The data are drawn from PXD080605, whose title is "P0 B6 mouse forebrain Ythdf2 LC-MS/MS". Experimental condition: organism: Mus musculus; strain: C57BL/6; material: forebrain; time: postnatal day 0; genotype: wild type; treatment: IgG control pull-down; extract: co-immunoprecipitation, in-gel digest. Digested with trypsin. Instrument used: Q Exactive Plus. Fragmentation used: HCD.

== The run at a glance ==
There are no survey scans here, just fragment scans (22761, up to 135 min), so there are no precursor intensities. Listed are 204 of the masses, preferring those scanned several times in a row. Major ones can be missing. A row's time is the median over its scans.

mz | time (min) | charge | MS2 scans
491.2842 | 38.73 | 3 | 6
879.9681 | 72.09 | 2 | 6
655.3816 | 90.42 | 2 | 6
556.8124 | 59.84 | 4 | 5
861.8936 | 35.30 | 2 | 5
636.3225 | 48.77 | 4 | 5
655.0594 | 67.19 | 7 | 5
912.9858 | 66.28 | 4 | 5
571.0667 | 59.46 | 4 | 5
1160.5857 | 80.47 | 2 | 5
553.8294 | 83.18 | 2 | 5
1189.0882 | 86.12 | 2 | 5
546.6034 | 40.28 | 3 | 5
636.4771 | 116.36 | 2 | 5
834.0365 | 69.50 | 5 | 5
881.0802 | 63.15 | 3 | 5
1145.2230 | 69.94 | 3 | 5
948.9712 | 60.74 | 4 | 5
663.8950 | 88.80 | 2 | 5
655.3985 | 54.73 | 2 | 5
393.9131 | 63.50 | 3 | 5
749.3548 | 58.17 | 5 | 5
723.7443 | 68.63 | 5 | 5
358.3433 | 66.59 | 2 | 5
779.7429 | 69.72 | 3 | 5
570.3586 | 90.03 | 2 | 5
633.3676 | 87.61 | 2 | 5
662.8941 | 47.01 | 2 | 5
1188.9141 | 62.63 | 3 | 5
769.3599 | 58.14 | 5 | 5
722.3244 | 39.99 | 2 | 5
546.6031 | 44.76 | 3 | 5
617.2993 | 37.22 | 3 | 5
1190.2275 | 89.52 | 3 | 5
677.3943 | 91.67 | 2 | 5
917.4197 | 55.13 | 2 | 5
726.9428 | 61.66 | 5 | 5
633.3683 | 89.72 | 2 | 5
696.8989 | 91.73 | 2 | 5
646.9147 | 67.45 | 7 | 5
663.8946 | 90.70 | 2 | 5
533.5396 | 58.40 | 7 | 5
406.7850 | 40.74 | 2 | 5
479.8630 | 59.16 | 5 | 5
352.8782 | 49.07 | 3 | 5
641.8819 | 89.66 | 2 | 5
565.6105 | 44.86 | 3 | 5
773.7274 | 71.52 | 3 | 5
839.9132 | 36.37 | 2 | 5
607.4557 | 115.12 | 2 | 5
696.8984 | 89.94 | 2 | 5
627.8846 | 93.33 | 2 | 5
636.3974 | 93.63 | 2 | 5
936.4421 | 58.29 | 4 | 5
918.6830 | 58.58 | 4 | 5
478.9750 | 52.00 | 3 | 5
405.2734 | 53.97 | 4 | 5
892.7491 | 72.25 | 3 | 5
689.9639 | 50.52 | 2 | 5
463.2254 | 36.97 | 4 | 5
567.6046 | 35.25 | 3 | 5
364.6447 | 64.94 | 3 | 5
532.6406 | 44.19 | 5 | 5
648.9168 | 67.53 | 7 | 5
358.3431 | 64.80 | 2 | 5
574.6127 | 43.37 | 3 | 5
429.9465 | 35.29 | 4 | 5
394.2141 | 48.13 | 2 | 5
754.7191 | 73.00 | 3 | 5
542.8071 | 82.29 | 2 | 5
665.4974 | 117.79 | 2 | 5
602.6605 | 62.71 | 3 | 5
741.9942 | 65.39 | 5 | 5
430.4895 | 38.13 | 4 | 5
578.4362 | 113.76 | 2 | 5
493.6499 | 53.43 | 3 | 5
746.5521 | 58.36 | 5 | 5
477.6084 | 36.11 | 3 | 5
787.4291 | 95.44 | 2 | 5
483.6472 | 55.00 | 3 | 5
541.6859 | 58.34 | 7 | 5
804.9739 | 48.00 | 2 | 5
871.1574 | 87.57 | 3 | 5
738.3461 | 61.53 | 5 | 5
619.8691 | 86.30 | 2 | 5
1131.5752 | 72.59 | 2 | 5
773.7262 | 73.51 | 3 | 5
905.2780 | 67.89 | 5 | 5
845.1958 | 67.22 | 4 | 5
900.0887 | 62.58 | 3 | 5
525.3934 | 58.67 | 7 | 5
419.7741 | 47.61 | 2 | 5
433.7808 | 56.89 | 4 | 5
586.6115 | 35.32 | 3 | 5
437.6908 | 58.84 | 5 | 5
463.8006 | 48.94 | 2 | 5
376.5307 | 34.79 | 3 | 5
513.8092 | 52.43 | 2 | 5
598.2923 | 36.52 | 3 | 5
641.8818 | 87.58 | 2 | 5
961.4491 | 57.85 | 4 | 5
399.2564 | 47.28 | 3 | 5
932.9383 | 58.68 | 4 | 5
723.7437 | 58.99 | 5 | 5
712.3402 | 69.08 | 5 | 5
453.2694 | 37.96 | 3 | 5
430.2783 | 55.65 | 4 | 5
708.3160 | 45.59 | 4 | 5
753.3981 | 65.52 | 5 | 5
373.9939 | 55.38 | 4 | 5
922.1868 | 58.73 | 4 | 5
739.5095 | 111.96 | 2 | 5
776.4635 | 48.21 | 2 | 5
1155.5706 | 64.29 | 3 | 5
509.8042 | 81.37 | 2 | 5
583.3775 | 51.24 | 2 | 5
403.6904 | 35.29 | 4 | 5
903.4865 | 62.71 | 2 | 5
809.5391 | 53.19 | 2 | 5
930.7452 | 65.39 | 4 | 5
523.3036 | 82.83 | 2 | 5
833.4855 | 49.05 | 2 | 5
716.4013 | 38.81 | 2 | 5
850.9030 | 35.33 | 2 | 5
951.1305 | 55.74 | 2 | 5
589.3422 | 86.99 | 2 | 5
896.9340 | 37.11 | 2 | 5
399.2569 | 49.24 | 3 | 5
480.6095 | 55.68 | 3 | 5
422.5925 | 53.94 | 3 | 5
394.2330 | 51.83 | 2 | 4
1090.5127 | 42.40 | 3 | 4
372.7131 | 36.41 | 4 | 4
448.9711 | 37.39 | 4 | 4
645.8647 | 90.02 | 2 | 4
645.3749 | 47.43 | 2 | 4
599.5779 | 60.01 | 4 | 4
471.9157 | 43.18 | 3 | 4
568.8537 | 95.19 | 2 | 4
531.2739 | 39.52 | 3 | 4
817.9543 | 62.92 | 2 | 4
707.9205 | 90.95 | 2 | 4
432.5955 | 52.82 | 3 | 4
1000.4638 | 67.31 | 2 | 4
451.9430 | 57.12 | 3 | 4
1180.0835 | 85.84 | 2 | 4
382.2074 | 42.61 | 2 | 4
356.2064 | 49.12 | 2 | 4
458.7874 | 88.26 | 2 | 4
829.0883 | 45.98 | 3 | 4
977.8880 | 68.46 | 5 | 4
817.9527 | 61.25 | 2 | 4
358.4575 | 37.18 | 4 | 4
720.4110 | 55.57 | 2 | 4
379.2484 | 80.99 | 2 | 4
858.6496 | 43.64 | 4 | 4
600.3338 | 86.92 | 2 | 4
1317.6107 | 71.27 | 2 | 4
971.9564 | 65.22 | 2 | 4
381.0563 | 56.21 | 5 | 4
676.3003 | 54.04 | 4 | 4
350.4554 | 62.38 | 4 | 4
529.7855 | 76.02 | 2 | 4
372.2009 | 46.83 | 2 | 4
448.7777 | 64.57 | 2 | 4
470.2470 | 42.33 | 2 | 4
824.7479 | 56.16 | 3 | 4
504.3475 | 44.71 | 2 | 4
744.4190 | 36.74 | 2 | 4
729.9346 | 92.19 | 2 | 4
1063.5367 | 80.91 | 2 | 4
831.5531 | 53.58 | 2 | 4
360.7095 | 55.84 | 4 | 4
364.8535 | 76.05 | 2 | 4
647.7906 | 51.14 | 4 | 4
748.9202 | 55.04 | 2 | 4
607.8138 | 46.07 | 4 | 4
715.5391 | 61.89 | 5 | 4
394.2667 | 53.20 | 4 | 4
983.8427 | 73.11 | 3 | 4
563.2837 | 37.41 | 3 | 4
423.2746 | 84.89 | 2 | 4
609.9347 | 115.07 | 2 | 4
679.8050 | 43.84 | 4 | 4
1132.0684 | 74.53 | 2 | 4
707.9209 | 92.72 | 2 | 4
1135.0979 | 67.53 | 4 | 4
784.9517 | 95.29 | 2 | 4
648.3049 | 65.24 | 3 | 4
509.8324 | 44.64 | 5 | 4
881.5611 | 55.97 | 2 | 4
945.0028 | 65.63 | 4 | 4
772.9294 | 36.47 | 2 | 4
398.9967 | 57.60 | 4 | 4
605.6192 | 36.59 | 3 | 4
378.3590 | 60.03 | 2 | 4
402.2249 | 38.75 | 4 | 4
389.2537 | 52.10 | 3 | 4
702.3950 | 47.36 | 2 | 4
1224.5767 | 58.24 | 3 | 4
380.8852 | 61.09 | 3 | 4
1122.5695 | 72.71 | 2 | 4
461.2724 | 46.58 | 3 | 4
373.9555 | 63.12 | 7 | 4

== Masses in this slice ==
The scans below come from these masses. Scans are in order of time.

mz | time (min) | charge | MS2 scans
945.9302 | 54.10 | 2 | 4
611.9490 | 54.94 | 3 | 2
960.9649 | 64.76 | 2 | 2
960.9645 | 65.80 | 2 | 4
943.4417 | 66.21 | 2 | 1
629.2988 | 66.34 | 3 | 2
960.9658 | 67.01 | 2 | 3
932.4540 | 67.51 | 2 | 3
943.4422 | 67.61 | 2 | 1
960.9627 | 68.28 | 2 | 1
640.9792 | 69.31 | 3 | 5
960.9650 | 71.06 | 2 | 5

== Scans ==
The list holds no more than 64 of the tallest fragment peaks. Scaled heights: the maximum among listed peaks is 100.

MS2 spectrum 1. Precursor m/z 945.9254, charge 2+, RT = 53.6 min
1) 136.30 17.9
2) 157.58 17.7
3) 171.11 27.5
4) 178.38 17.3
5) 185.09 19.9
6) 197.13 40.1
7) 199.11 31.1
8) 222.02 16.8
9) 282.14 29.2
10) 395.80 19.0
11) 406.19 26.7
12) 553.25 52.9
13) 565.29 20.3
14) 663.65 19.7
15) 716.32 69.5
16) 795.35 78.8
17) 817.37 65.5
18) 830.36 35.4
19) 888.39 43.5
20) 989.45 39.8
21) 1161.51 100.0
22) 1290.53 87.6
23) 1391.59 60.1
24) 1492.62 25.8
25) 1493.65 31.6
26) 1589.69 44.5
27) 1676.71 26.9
Annotated peaks: 406.19 -> y3 +C(cam)AR, 553.25 -> y4 +F, 716.32 -> y5 +Y, 817.37 -> y6 +T, 888.39 -> y7 +A, 989.45 -> y8 +T, 1161.51 -> y9 +D(cam), 1290.53 -> y10 +E, 1391.59 -> y11 +T, 1492.62 -> y12 +T, 1589.69 -> y13 +P, 795.35 -> y13^2, 1676.71 -> y14 +S, 830.36 -> y14-NH3^2, 197.13 -> b2-H2O, 171.11 -> internal PT-CO, 185.09 -> internal SP, 199.11 -> internal PT
Possible sequences:
* ITSPTTED(cam)TATYFC(cam)AR 90%

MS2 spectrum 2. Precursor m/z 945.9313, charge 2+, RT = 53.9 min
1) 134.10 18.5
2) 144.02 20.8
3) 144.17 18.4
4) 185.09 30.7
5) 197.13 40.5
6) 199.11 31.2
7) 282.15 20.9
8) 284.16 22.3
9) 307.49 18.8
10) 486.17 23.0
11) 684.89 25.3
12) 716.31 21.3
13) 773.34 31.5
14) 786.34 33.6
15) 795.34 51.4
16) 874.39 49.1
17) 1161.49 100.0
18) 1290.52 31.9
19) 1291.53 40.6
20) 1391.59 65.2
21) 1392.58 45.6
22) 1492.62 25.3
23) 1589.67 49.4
The same neutral mass and time as scan 1, whose y5, y9, y10, y11, y12, y13 and y13^2 are here too. So this is probably the same peptide, though this scan can't settle it alone.
Annotated peaks: no assignments
Possible sequences: unidentified

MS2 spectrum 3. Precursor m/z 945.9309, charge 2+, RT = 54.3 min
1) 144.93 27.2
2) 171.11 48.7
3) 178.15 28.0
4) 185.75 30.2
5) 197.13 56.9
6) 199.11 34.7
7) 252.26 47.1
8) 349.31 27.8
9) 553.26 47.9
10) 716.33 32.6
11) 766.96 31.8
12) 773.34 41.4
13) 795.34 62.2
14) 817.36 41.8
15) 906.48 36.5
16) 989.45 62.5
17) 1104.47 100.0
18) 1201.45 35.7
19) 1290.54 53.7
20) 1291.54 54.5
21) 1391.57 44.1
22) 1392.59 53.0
Same precursor as scan 1. A modification may sit on another residue here, which would move the fragments between the two sites. Recurring here: scan 1's y4, y5, y6, y8, y10, y11 and y13^2.
Annotated peaks: 553.26 -> y4, 716.33 -> y5 +Y, 817.36 -> y6 +T, 989.45 -> y8 +TA, 1104.47 -> y9 +D, 1290.54 -> y10 +E(cam), 1391.57 -> y11 +T, 795.34 -> y13^2 +PT, 197.13 -> b2-H2O, 171.11 -> internal PT-CO, 199.11 -> internal PT, 1291.54 -> y10 isotope, 1392.59 -> y11 isotope
Possible sequences:
* ITSPTTE(cam)DTATYFC(cam)AR 75%

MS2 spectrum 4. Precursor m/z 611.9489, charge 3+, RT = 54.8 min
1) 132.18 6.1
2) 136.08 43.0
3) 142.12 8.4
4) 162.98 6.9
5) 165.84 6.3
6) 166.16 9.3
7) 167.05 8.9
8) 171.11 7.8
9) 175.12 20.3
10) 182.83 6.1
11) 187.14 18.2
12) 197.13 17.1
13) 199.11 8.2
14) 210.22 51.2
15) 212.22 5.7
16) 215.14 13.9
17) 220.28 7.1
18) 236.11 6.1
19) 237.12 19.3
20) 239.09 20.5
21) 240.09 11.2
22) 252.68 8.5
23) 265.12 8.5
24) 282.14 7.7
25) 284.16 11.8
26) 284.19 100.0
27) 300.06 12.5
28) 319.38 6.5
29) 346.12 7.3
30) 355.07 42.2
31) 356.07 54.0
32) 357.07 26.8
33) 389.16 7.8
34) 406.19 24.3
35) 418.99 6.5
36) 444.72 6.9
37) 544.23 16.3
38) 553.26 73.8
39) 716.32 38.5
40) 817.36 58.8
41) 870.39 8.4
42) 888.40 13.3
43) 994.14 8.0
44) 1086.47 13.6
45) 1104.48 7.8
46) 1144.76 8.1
Relative to scan 1, this peptide measures about 57.01 Da lighter. The peaks in common include that scan's y3, y4, y5, y6 and y7. Shifted by that mass: that scan's y9 to 1104.48.
Annotated peaks: 175.12 -> y1 +R, 406.19 -> y3 +C(cam)A, 553.26 -> y4 +F, 716.32 -> y5 +Y, 817.36 -> y6 +T, 888.40 -> y7 +A, 1104.48 -> y9 +DT, 215.14 -> b2 +IT, 389.16 -> y3-NH3, 870.39 -> y7-H2O, 1086.47 -> y9-H2O, 544.23 -> y9-NH3^2, 197.13 -> b2-H2O, 284.16 -> b3-H2O, 187.14 -> a2, 171.11 -> internal PT-CO, 199.11 -> internal PT, 237.12 -> internal TY-CO, 265.12 -> internal TY, 346.12 -> internal TED, 136.08 -> Imm-Y
Possible sequences:
* ITSPTTEDTATYFC(cam)AR 99%

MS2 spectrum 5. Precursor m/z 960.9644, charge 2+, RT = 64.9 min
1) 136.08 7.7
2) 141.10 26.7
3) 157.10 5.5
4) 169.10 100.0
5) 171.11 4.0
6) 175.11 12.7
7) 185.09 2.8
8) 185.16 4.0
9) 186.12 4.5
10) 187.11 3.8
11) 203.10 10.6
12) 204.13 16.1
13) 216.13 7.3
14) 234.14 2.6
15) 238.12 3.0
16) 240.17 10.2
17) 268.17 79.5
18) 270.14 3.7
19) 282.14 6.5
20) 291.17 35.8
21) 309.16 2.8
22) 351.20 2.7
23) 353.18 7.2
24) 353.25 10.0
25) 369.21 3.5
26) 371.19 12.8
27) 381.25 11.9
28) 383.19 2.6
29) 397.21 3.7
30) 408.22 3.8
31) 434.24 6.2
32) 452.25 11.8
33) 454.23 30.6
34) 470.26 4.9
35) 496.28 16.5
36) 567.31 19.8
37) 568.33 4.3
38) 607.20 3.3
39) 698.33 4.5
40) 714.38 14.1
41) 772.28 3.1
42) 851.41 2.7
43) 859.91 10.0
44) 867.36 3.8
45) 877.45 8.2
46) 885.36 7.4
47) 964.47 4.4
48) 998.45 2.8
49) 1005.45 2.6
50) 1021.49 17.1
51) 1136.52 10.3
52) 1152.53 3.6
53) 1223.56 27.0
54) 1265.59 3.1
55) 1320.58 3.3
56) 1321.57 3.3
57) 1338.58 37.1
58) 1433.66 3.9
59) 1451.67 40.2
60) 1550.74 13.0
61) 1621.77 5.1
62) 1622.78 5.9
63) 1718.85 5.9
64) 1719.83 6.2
Annotated peaks: no assignments
Possible sequences: not identified

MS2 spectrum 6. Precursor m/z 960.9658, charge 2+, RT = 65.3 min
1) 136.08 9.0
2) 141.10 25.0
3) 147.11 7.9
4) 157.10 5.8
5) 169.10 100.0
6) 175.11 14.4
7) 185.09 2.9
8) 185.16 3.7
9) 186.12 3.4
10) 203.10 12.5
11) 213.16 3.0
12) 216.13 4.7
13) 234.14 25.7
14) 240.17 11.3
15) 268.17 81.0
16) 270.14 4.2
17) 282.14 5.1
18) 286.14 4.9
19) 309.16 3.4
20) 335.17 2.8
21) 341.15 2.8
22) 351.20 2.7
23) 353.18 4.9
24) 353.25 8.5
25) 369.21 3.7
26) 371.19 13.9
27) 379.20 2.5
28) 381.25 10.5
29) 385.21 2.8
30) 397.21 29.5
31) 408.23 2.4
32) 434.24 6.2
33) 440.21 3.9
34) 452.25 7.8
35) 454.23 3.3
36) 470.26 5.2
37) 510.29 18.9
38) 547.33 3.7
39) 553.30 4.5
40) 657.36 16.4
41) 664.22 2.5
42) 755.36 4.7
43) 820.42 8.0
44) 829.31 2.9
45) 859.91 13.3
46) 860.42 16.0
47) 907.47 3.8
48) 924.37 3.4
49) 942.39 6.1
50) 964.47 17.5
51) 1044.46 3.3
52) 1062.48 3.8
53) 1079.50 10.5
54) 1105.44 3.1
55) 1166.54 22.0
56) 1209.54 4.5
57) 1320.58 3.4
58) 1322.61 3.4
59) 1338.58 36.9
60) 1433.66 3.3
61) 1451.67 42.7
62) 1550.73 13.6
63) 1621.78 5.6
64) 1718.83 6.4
Annotated peaks: 147.11 -> y1 +K, 234.14 -> y2 +S, 397.21 -> y3 +Y, 510.29 -> y4 +L, 657.36 -> y5 +F, 820.42 -> y6 +Y, 964.47 -> y8 +GS, 1079.50 -> y9 +D, 1166.54 -> y10 +S, 1338.58 -> y11 +D(cam), 1451.67 -> y12 +L, 1550.73 -> y13 +V, 1621.78 -> y14 +A, 1718.83 -> y15 +P, 859.91 -> y15^2, 203.10 -> b2 +TT, 371.19 -> b4 +PA, 470.26 -> b5 +V, 216.13 -> y2-H2O, 379.20 -> y3-H2O, 1062.48 -> y9-NH3, 1320.58 -> y11-H2O, 1433.66 -> y12-H2O, 185.09 -> b2-H2O, 282.14 -> b3-H2O, 353.18 -> b4-H2O, 452.25 -> b5-H2O, 175.11 -> a2, 141.10 -> internal PA-CO, 169.10 -> internal PA, 185.16 -> internal VL-CO, 213.16 -> internal VL, 268.17 -> internal PAV, 270.14 -> internal TPA, 286.14 -> internal LD(cam), 369.21 -> internal TPAV, 381.25 -> internal PAVL, 385.21 -> internal VLD(cam), 553.30 -> internal PAVLD(cam), 136.08 -> Imm-Y, 860.42 -> y15^2 isotope
Possible sequences:
* TTPAVLD(cam)SDGSYFLYSK 75%

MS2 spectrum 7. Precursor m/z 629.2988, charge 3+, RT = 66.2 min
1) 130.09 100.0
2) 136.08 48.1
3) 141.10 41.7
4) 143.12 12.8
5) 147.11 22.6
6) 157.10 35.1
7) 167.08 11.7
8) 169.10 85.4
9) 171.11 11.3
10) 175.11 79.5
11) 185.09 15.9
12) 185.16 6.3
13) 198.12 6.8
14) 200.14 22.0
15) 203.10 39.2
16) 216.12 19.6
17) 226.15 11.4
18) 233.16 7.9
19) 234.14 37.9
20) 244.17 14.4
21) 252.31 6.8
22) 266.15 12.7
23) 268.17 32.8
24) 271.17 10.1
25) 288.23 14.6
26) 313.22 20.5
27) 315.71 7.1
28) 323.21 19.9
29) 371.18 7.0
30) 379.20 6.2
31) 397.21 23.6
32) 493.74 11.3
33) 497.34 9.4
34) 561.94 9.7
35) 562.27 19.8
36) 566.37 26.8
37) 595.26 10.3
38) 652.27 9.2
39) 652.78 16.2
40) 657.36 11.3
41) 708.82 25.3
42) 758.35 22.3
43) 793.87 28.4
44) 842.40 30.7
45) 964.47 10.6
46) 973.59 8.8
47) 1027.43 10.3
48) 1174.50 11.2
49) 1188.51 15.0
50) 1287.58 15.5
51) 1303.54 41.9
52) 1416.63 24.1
Annotated peaks: 147.11 -> y1 +K, 234.14 -> y2 +S, 397.21 -> y3 +Y, 657.36 -> y5 +FL, 964.47 -> y8 +GSY, 1188.51 -> y10 +SD(na), 1303.54 -> y11 +D, 652.27 -> y11^2, 1416.63 -> y12 +L, 708.82 -> y12^2, 758.35 -> y13^2 +V, 793.87 -> y14^2 +A, 842.40 -> y15^2 +P, 561.94 -> y15^3, 203.10 -> b2 +TT, 130.09 -> y1-NH3, 379.20 -> y3-H2O, 185.09 -> b2-H2O, 175.11 -> a2, 141.10 -> internal PA-CO, 143.12 -> internal AV-CO, 169.10 -> internal PA, 171.11 -> internal AV, 268.17 -> internal PAV, 136.08 -> Imm-Y
Possible sequences:
* TTPAVLDSDGSYFLYSK, carrying a sodium ion in place of a proton (+21.982 Da) at an undetermined site 90%

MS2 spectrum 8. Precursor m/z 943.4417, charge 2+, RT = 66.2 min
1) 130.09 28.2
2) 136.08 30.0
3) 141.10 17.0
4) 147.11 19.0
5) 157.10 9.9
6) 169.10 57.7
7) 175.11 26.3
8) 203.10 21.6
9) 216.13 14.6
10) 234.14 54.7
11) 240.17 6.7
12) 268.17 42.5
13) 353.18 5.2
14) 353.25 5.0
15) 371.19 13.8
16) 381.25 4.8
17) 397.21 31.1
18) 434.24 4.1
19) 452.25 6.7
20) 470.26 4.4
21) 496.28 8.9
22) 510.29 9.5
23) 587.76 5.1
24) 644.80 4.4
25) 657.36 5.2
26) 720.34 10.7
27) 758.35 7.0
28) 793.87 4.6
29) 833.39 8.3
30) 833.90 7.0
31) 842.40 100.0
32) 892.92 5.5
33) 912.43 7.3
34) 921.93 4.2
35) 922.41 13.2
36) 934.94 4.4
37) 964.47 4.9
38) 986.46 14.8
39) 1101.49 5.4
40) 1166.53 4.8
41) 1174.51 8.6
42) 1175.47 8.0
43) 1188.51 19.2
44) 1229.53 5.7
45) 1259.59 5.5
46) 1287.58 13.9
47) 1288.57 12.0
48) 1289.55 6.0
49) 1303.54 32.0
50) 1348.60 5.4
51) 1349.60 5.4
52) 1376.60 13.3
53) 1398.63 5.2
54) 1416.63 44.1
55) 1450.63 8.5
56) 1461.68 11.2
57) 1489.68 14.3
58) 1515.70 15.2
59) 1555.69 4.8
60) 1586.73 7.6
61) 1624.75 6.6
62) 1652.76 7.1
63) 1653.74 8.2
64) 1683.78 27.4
Same neutral mass as scan 7, in a different charge state and at about the same time. A modification may sit on another residue here, which would move the fragments between the two sites. The peaks in common include that scan's y3, y5, y8, y11, y12, y13^2, y14^2 and y15^2.
Annotated peaks: 147.11 -> y1 +K, 234.14 -> y2 +S, 397.21 -> y3 +Y, 510.29 -> y4 +L, 657.36 -> y5 +F, 964.47 -> y8 +GSY, 1166.53 -> y10 +SD, 1303.54 -> y11 +D(na), 1416.63 -> y12 +L, 1515.70 -> y13 +V, 758.35 -> y13^2, 1586.73 -> y14 +A, 793.87 -> y14^2, 1683.78 -> y15 +P, 842.40 -> y15^2, 892.92 -> y16^2 +T, 203.10 -> b2 +TT, 371.19 -> b4 +PA, 470.26 -> b5 +V, 922.41 -> b9, 1229.53 -> b12 +GSY, 1376.60 -> b13 +F, 1489.68 -> b14 +L, 130.09 -> y1-NH3, 216.13 -> y2-H2O, 1398.63 -> y12-H2O, 833.39 -> y15-H2O^2, 353.18 -> b4-H2O, 452.25 -> b5-H2O, 175.11 -> a2, 1348.60 -> a13, 1461.68 -> a14, 141.10 -> internal PA-CO, 169.10 -> internal PA, 268.17 -> internal PAV, 381.25 -> internal PAVL, 136.08 -> Imm-Y, 1349.60 -> a13 isotope
Possible sequences:
* TTPAVLDSDGSYFLYSK plus a sodium ion in place of a proton (+21.982 Da), site not determined 90%

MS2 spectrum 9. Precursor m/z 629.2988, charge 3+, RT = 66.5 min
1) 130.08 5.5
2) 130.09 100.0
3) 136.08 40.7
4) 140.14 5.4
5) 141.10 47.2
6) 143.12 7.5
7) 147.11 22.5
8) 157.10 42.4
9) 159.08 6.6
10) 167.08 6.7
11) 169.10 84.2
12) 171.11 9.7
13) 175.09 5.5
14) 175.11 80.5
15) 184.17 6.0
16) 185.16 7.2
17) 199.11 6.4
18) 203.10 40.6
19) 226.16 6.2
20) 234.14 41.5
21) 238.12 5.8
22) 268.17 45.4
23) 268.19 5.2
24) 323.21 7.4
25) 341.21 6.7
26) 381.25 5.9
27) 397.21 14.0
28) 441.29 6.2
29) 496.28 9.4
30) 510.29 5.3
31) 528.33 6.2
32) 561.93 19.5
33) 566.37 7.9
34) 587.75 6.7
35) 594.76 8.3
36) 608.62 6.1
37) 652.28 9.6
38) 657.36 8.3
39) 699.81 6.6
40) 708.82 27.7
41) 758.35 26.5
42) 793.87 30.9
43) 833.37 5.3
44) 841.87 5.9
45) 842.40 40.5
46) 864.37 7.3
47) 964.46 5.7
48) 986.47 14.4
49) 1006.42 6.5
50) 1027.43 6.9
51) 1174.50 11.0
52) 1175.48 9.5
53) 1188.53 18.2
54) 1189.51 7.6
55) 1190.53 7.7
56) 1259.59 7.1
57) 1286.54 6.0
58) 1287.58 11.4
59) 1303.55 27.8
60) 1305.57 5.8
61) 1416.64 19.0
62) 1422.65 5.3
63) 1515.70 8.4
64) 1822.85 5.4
The same precursor as scan 7 and at about the same time. Recurring here: scan 7's y11, y11^2, y12, y12^2, y13^2, y14^2, y15^2 and y15^3.
Annotated peaks: 147.11 -> y1 +K, 234.14 -> y2 +S, 397.21 -> y3 +Y, 199.11 -> y3^2, 510.29 -> y4 +L, 657.36 -> y5 +F, 964.46 -> y8 +GSY, 1188.53 -> y10 +SD(na), 594.76 -> y10^2, 1303.55 -> y11 +D, 652.28 -> y11^2, 1416.64 -> y12 +L, 708.82 -> y12^2, 1515.70 -> y13 +V, 758.35 -> y13^2, 793.87 -> y14^2 +A, 842.40 -> y15^2 +P, 561.93 -> y15^3, 203.10 -> b2 +TT, 130.09 -> y1-NH3, 699.81 -> y12-H2O^2, 175.11 -> a2, 141.10 -> internal PA-CO, 143.12 -> internal AV-CO, 169.10 -> internal PA, 171.11 -> internal AV, 268.17 -> internal PAV, 381.25 -> internal PAVL, 496.28 -> internal PAVLD, 136.08 -> Imm-Y
Possible sequences:
* TTPAVLDSDGSYFLYSK with a sodium ion in place of a proton (+21.982 Da) (unlocalised) 90%

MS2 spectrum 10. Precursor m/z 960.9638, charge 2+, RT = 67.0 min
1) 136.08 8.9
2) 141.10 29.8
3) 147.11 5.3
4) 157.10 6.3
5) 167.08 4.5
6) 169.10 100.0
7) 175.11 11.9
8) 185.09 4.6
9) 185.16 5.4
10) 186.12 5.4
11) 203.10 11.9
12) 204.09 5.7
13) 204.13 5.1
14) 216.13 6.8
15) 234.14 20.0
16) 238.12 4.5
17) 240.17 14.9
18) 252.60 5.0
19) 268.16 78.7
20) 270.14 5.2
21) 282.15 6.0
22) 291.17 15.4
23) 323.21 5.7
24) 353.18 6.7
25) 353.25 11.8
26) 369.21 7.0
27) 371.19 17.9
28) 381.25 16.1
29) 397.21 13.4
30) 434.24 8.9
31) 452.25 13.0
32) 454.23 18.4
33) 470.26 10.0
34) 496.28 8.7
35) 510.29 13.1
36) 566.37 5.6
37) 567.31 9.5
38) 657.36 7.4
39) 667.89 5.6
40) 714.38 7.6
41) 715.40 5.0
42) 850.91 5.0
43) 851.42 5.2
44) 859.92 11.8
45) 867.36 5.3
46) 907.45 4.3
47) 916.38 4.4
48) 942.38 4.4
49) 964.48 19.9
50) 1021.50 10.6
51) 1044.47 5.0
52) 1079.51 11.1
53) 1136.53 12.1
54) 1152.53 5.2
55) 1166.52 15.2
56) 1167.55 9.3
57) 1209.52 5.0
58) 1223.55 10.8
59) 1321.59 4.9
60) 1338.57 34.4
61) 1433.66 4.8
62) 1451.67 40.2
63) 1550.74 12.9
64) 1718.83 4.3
Against scan 7, the neutral mass is about 35.04 Da heavier. The peaks in common include scan 7's b2, y1, y2, y3, y5 and y8. Shifted by that mass, divided by the ion's charge: that scan's y11 to 1338.57, y12 to 1451.67, y15^2 to 859.92.
Annotated peaks: 147.11 -> y1 +K, 234.14 -> y2 +S, 397.21 -> y3 +Y, 510.29 -> y4 +L, 657.36 -> y5 +F, 907.45 -> y7 +SY, 964.48 -> y8 +G, 1079.51 -> y9 +D, 1166.52 -> y10 +S, 1338.57 -> y11 +D(cam), 1451.67 -> y12 +L, 1550.74 -> y13 +V, 1718.83 -> y15 +PA, 859.92 -> y15^2, 203.10 -> b2 +TT, 371.19 -> b4 +PA, 470.26 -> b5 +V, 216.13 -> y2-H2O, 1433.66 -> y12-H2O, 850.91 -> y15-H2O^2, 185.09 -> b2-H2O, 282.15 -> b3-H2O, 353.18 -> b4-H2O, 452.25 -> b5-H2O, 175.11 -> a2, 141.10 -> internal PA-CO, 169.10 -> internal PA, 268.16 -> internal PAV, 270.14 -> internal TPA, 369.21 -> internal TPAV, 381.25 -> internal PAVL, 136.08 -> Imm-Y
Possible sequences:
* TTPAVLD(cam)SDGSYFLYSK 50%
* TTPAVLDSD(cam)GSYFLYSK 20%

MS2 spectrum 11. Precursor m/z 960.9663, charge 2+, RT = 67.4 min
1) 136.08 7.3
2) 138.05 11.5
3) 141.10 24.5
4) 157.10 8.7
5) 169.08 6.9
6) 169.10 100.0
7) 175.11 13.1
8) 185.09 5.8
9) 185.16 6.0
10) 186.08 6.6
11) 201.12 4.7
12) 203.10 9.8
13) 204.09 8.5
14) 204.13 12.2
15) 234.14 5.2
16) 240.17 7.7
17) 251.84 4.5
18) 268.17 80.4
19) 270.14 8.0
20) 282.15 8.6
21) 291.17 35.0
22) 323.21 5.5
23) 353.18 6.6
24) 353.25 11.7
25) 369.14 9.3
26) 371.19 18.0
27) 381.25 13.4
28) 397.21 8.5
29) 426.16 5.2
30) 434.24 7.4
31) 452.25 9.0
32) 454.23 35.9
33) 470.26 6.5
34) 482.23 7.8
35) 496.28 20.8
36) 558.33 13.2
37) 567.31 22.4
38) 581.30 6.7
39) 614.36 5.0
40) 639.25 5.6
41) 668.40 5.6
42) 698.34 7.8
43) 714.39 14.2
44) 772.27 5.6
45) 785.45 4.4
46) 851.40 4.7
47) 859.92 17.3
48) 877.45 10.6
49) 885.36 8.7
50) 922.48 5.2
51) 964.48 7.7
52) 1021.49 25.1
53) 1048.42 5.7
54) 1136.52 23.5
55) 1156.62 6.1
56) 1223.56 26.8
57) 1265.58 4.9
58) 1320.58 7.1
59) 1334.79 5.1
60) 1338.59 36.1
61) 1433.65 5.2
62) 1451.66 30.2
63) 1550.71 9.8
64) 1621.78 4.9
Annotated peaks: no assignments
Possible sequences: unidentified

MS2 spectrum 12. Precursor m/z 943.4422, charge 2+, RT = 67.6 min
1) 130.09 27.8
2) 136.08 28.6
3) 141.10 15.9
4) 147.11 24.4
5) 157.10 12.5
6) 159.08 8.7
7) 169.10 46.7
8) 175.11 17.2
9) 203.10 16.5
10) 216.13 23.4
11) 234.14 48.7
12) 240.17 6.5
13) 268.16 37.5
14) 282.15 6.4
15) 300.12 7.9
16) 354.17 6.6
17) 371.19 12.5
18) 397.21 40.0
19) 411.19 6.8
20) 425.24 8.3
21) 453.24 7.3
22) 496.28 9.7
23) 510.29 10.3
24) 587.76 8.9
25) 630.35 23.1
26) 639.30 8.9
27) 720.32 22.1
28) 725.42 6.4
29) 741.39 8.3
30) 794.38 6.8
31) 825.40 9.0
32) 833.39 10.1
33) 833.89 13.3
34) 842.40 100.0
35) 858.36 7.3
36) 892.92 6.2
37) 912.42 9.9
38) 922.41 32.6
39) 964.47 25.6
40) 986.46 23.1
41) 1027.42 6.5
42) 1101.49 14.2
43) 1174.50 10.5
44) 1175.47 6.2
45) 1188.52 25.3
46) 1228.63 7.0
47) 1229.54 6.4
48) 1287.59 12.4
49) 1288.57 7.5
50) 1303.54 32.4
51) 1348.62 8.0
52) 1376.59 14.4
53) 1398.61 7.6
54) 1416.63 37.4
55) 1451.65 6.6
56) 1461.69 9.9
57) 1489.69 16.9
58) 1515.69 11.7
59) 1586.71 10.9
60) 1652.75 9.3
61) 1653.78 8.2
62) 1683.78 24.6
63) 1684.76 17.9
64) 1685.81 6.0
The same precursor as scan 8. A modification may sit on another residue here, which would move the fragments between the two sites. Shared peaks include scan 8's y8, y11, y12, y13, y14, y15, y15^2 and y16^2.
Annotated peaks: 147.11 -> y1 +K, 234.14 -> y2 +S, 397.21 -> y3 +Y, 510.29 -> y4 +L, 964.47 -> y8, 1101.49 -> y9 +D(na), 1188.52 -> y10 +S, 1303.54 -> y11 +D, 1416.63 -> y12 +L, 1515.69 -> y13 +V, 1586.71 -> y14 +A, 1683.78 -> y15 +P, 842.40 -> y15^2, 892.92 -> y16^2 +T, 203.10 -> b2 +TT, 371.19 -> b4 +PA, 922.41 -> b9, 1229.54 -> b12 +GSY, 1376.59 -> b13 +F, 1489.69 -> b14 +L, 1652.75 -> b15 +Y, 130.09 -> y1-NH3, 216.13 -> y2-H2O, 1398.61 -> y12-H2O, 833.39 -> y15-H2O^2, 833.89 -> y15-NH3^2, 282.15 -> b3-H2O, 175.11 -> a2, 1461.69 -> a14, 141.10 -> internal PA-CO, 169.10 -> internal PA, 268.16 -> internal PAV, 496.28 -> internal PAVLD, 136.08 -> Imm-Y
Possible sequences:
* TTPAVLDSDGSYFLYSK with a sodium ion in place of a proton (+21.982 Da); the site is not settled 90%

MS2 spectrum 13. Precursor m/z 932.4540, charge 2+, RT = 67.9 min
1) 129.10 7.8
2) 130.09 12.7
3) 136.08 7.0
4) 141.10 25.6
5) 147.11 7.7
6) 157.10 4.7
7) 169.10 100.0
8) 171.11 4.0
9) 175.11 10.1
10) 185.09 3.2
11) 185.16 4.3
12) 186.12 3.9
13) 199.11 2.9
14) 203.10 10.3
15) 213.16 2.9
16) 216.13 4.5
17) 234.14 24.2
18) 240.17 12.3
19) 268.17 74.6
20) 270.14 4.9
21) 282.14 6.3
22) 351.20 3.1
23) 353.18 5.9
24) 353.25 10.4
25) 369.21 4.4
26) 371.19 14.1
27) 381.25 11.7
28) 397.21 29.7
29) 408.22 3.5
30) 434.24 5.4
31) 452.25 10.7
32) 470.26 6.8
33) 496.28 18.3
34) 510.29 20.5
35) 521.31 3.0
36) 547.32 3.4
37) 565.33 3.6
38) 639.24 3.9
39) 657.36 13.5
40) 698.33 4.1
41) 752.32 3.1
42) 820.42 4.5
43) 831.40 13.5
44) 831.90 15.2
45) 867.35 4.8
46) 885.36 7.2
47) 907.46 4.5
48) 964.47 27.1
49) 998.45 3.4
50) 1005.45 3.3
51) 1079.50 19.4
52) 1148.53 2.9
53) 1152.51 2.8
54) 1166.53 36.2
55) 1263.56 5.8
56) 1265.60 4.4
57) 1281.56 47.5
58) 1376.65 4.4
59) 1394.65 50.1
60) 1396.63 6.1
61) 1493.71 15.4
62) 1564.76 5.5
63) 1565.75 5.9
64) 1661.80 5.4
Against scan 8, the neutral mass is about 21.98 Da lighter. Recurring here: that scan's b5, y1, y2, y3, y4, y5, y8 and y10. Moved by the same mass: that scan's y11 to 1281.56, y12 to 1394.65, y13 to 1493.71, y14 to 1564.76, y15 to 1661.80.
Annotated peaks: 147.11 -> y1 +K, 234.14 -> y2 +S, 397.21 -> y3 +Y, 510.29 -> y4 +L, 657.36 -> y5 +F, 820.42 -> y6 +Y, 907.46 -> y7 +S, 964.47 -> y8 +G, 1079.50 -> y9 +D, 1166.53 -> y10 +S, 1281.56 -> y11 +D, 1394.65 -> y12 +L, 1493.71 -> y13 +V, 1564.76 -> y14 +A, 1661.80 -> y15 +P, 831.40 -> y15^2, 203.10 -> b2 +TT, 371.19 -> b4 +PA, 470.26 -> b5 +V, 129.10 -> y1-H2O, 130.09 -> y1-NH3, 216.13 -> y2-H2O, 1148.53 -> y10-H2O, 1263.56 -> y11-H2O, 185.09 -> b2-H2O, 282.14 -> b3-H2O, 353.18 -> b4-H2O, 452.25 -> b5-H2O, 565.33 -> b6-H2O, 175.11 -> a2, 141.10 -> internal PA-CO, 169.10 -> internal PA, 171.11 -> internal AV, 185.16 -> internal VL-CO, 199.11 -> internal TP, 213.16 -> internal VL, 268.17 -> internal PAV, 270.14 -> internal TPA, 369.21 -> internal TPAV, 381.25 -> internal PAVL, 496.28 -> internal PAVLD, 136.08 -> Imm-Y, 831.90 -> y15^2 isotope
Possible sequences:
* TTPAVLDSDGSYFLYSK 99%

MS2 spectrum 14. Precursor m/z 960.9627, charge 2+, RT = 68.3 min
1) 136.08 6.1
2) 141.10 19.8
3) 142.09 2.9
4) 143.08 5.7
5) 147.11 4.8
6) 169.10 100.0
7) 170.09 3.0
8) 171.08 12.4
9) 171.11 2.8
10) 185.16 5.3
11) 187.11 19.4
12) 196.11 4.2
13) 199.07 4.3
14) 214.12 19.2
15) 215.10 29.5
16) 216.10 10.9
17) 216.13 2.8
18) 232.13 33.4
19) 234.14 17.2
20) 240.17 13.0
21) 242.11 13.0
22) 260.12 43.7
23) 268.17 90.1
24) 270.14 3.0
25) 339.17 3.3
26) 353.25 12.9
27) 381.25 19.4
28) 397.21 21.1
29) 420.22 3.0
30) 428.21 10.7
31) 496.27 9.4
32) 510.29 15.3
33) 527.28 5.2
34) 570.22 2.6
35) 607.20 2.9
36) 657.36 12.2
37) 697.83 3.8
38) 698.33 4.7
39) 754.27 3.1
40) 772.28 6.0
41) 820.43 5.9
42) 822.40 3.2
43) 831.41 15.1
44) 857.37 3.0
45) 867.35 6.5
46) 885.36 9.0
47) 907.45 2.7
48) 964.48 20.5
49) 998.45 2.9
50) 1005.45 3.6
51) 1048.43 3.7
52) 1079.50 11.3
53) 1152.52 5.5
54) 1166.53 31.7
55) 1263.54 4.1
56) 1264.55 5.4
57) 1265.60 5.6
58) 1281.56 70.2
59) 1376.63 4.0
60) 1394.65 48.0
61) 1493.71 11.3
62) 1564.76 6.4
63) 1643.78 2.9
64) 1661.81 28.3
Annotated peaks: 147.11 -> y1 +K, 234.14 -> y2 +S, 397.21 -> y3 +Y, 510.29 -> y4 +L, 657.36 -> y5 +F, 820.43 -> y6 +Y, 907.45 -> y7 +S, 964.48 -> y8 +G, 1079.50 -> y9 +D, 1166.53 -> y10 +S, 1281.56 -> y11 +D, 1394.65 -> y12 +L, 697.83 -> y12^2, 1493.71 -> y13 +V, 1564.76 -> y14 +A, 1661.81 -> y15 +P, 831.41 -> y15^2, 260.12 -> b2 +(cam)-TT, 428.21 -> b4 +PA, 527.28 -> b5 +V, 216.13 -> y2-H2O, 1263.54 -> y11-H2O, 1376.63 -> y12-H2O, 1643.78 -> y15-H2O, 822.40 -> y15-H2O^2, 242.11 -> b2-H2O, 339.17 -> b3-H2O, 232.13 -> a2, 141.10 -> internal PA-CO, 169.10 -> internal PA, 171.11 -> internal AV, 268.17 -> internal PAV, 270.14 -> internal TPA, 381.25 -> internal PAVL, 496.27 -> internal PAVLD, 136.08 -> Imm-Y, 698.33 -> y12^2 isotope, 1264.55 -> y11-H2O isotope
Possible sequences:
* (cam)-TTPAVLDSDGSYFLYSK 50%

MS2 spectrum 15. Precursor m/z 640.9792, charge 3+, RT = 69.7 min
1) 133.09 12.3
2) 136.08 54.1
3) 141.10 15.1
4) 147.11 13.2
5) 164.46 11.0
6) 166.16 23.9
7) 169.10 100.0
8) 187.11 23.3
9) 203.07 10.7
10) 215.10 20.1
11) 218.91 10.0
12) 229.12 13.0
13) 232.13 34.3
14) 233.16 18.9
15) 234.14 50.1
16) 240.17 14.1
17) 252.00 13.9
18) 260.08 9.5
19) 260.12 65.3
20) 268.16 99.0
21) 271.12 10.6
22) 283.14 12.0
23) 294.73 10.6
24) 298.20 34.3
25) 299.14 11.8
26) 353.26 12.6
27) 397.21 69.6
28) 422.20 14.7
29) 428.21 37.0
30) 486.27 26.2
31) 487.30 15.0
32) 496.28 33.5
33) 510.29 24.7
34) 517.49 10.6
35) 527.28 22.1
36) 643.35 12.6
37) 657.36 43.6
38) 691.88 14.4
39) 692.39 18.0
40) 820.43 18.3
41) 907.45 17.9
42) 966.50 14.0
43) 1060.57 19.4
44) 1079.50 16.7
Against scan 13, this peptide measures about 57.02 Da heavier. Recurring here: scan 13's y1, y2, y3, y4, y5, y6, y7 and y9. Shifted by that mass: scan 13's b2 to 260.12, b4 to 428.21, b5 to 527.28.
Annotated peaks: 147.11 -> y1 +K, 234.14 -> y2 +S, 397.21 -> y3 +Y, 510.29 -> y4 +L, 657.36 -> y5 +F, 820.43 -> y6 +Y, 907.45 -> y7 +S, 1079.50 -> y9 +DG, 260.12 -> b2 +(cam)-TT, 428.21 -> b4 +PA, 527.28 -> b5 +V, 232.13 -> a2, 141.10 -> internal PA-CO, 169.10 -> internal PA, 203.07 -> internal DS, 229.12 -> internal LD, 268.16 -> internal PAV, 496.28 -> internal PAVLD, 136.08 -> Imm-Y
Possible sequences:
* (cam)-TTPAVLDSDGSYFLYSK 70%

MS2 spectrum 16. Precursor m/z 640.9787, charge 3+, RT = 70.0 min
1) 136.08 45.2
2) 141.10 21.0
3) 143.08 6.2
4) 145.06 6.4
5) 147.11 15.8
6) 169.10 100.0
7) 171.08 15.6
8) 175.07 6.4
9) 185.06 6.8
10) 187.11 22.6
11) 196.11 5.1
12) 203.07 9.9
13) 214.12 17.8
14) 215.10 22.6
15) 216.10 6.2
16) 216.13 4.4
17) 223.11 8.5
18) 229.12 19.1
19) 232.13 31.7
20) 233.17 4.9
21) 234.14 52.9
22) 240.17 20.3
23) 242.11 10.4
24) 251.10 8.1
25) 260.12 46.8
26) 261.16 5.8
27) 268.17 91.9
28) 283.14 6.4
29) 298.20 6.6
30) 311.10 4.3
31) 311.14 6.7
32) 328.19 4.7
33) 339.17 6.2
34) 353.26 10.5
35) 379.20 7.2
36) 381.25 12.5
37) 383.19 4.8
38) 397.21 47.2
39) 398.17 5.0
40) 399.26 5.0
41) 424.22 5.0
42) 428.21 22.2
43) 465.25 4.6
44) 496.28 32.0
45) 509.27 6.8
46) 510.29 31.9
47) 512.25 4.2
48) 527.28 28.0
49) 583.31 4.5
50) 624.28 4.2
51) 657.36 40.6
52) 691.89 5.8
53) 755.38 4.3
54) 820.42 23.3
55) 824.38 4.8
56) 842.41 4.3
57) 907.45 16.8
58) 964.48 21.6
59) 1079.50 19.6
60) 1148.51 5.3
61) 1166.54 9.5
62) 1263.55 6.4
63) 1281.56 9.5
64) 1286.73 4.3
Compared with scan 13, this peptide measures about 57.02 Da heavier. Shared peaks include that scan's y4, y5, y6, y7, y8, y9, y10 and y11. Shifted by that mass: scan 13's b2 to 260.12, b4 to 428.21, b5 to 527.28.
Annotated peaks: 147.11 -> y1 +K, 234.14 -> y2 +S, 397.21 -> y3 +Y, 510.29 -> y4 +L, 657.36 -> y5 +F, 820.42 -> y6 +Y, 907.45 -> y7 +S, 964.48 -> y8 +G, 1079.50 -> y9 +D, 1166.54 -> y10 +S, 1281.56 -> y11 +D, 260.12 -> b2 +(cam)-TT, 428.21 -> b4 +PA, 527.28 -> b5 +V, 216.13 -> y2-H2O, 379.20 -> y3-H2O, 1263.55 -> y11-H2O, 242.11 -> b2-H2O, 339.17 -> b3-H2O, 509.27 -> b5-H2O, 232.13 -> a2, 141.10 -> internal PA-CO, 145.06 -> internal GS, 169.10 -> internal PA, 175.07 -> internal DS-CO, 185.06 -> internal DS-H2O, 203.07 -> internal DS, 223.11 -> internal SY-CO, 229.12 -> internal LD, 233.17 -> internal FL-CO, 251.10 -> internal SY, 261.16 -> internal FL, 268.17 -> internal PAV, 283.14 -> internal YF-CO, 311.14 -> internal YF, 328.19 -> internal VLD, 381.25 -> internal PAVL, 398.17 -> internal SYF, 424.22 -> internal YFL, 496.28 -> internal PAVLD, 583.31 -> internal PAVLDS, 136.08 -> Imm-Y
Possible sequences:
* (cam)-TTPAVLDSDGSYFLYSK 70%

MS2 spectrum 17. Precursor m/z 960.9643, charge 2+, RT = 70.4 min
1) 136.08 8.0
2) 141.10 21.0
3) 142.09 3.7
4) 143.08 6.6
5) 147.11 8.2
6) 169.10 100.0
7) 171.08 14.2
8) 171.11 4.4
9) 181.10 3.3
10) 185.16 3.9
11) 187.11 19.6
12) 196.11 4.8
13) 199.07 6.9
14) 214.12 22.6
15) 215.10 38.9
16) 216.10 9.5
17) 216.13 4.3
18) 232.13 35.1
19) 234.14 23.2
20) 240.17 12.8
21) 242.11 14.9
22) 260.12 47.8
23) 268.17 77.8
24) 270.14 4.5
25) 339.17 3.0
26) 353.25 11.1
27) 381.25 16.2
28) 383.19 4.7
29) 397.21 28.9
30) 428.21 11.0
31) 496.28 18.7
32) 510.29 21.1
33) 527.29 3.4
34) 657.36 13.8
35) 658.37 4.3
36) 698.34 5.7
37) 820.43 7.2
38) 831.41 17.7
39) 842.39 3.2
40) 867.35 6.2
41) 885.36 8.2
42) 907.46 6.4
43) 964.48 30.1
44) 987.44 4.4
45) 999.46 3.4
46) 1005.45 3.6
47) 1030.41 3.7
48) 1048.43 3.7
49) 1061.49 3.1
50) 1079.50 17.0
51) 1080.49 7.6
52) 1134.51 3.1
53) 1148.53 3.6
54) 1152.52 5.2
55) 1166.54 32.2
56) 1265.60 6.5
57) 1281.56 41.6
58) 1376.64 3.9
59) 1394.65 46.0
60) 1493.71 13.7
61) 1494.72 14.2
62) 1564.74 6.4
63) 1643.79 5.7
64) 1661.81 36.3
Annotated peaks: 147.11 -> y1 +K, 234.14 -> y2 +S, 397.21 -> y3 +Y, 510.29 -> y4 +L, 657.36 -> y5 +F, 820.43 -> y6 +Y, 907.46 -> y7 +S, 964.48 -> y8 +G, 1079.50 -> y9 +D, 1166.54 -> y10 +S, 1281.56 -> y11 +D, 1394.65 -> y12 +L, 1493.71 -> y13 +V, 1564.74 -> y14 +A, 1661.81 -> y15 +P, 831.41 -> y15^2, 260.12 -> b2 +(cam)-TT, 428.21 -> b4 +PA, 527.29 -> b5 +V, 216.13 -> y2-H2O, 1061.49 -> y9-H2O, 1148.53 -> y10-H2O, 1376.64 -> y12-H2O, 1643.79 -> y15-H2O, 242.11 -> b2-H2O, 339.17 -> b3-H2O, 232.13 -> a2, 141.10 -> internal PA-CO, 169.10 -> internal PA, 171.11 -> internal AV, 268.17 -> internal PAV, 270.14 -> internal TPA, 381.25 -> internal PAVL, 496.28 -> internal PAVLD, 136.08 -> Imm-Y, 1494.72 -> y13 isotope
Possible sequences:
* (cam)-TTPAVLDSDGSYFLYSK 50%

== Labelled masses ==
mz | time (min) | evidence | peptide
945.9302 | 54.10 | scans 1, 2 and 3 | ITSPTTED(cam)TATYFC(cam)AR
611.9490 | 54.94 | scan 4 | ITSPTTEDTATYFC(cam)AR
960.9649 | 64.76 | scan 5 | unlabelled
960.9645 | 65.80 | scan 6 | TTPAVLD(cam)SDGSYFLYSK (uncertain)
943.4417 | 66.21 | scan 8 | TTPAVLDSDGSYFLYSK, carrying a sodium ion in place of a proton (+21.982 Da) at an undetermined site
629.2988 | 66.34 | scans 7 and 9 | TTPAVLDSDGSYFLYSK with a sodium ion in place of a proton (+21.982 Da) (unlocalised)
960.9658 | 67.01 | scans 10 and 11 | TTPAVLD(cam)SDGSYFLYSK (uncertain)
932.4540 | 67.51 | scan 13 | TTPAVLDSDGSYFLYSK
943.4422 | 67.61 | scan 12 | TTPAVLDSDGSYFLYSK, carrying a sodium ion in place of a proton (+21.982 Da) at an undetermined site
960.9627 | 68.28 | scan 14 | (cam)-TTPAVLDSDGSYFLYSK (only a guess)
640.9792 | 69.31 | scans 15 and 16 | (cam)-TTPAVLDSDGSYFLYSK (uncertain)
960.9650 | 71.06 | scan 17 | (cam)-TTPAVLDSDGSYFLYSK (only a guess)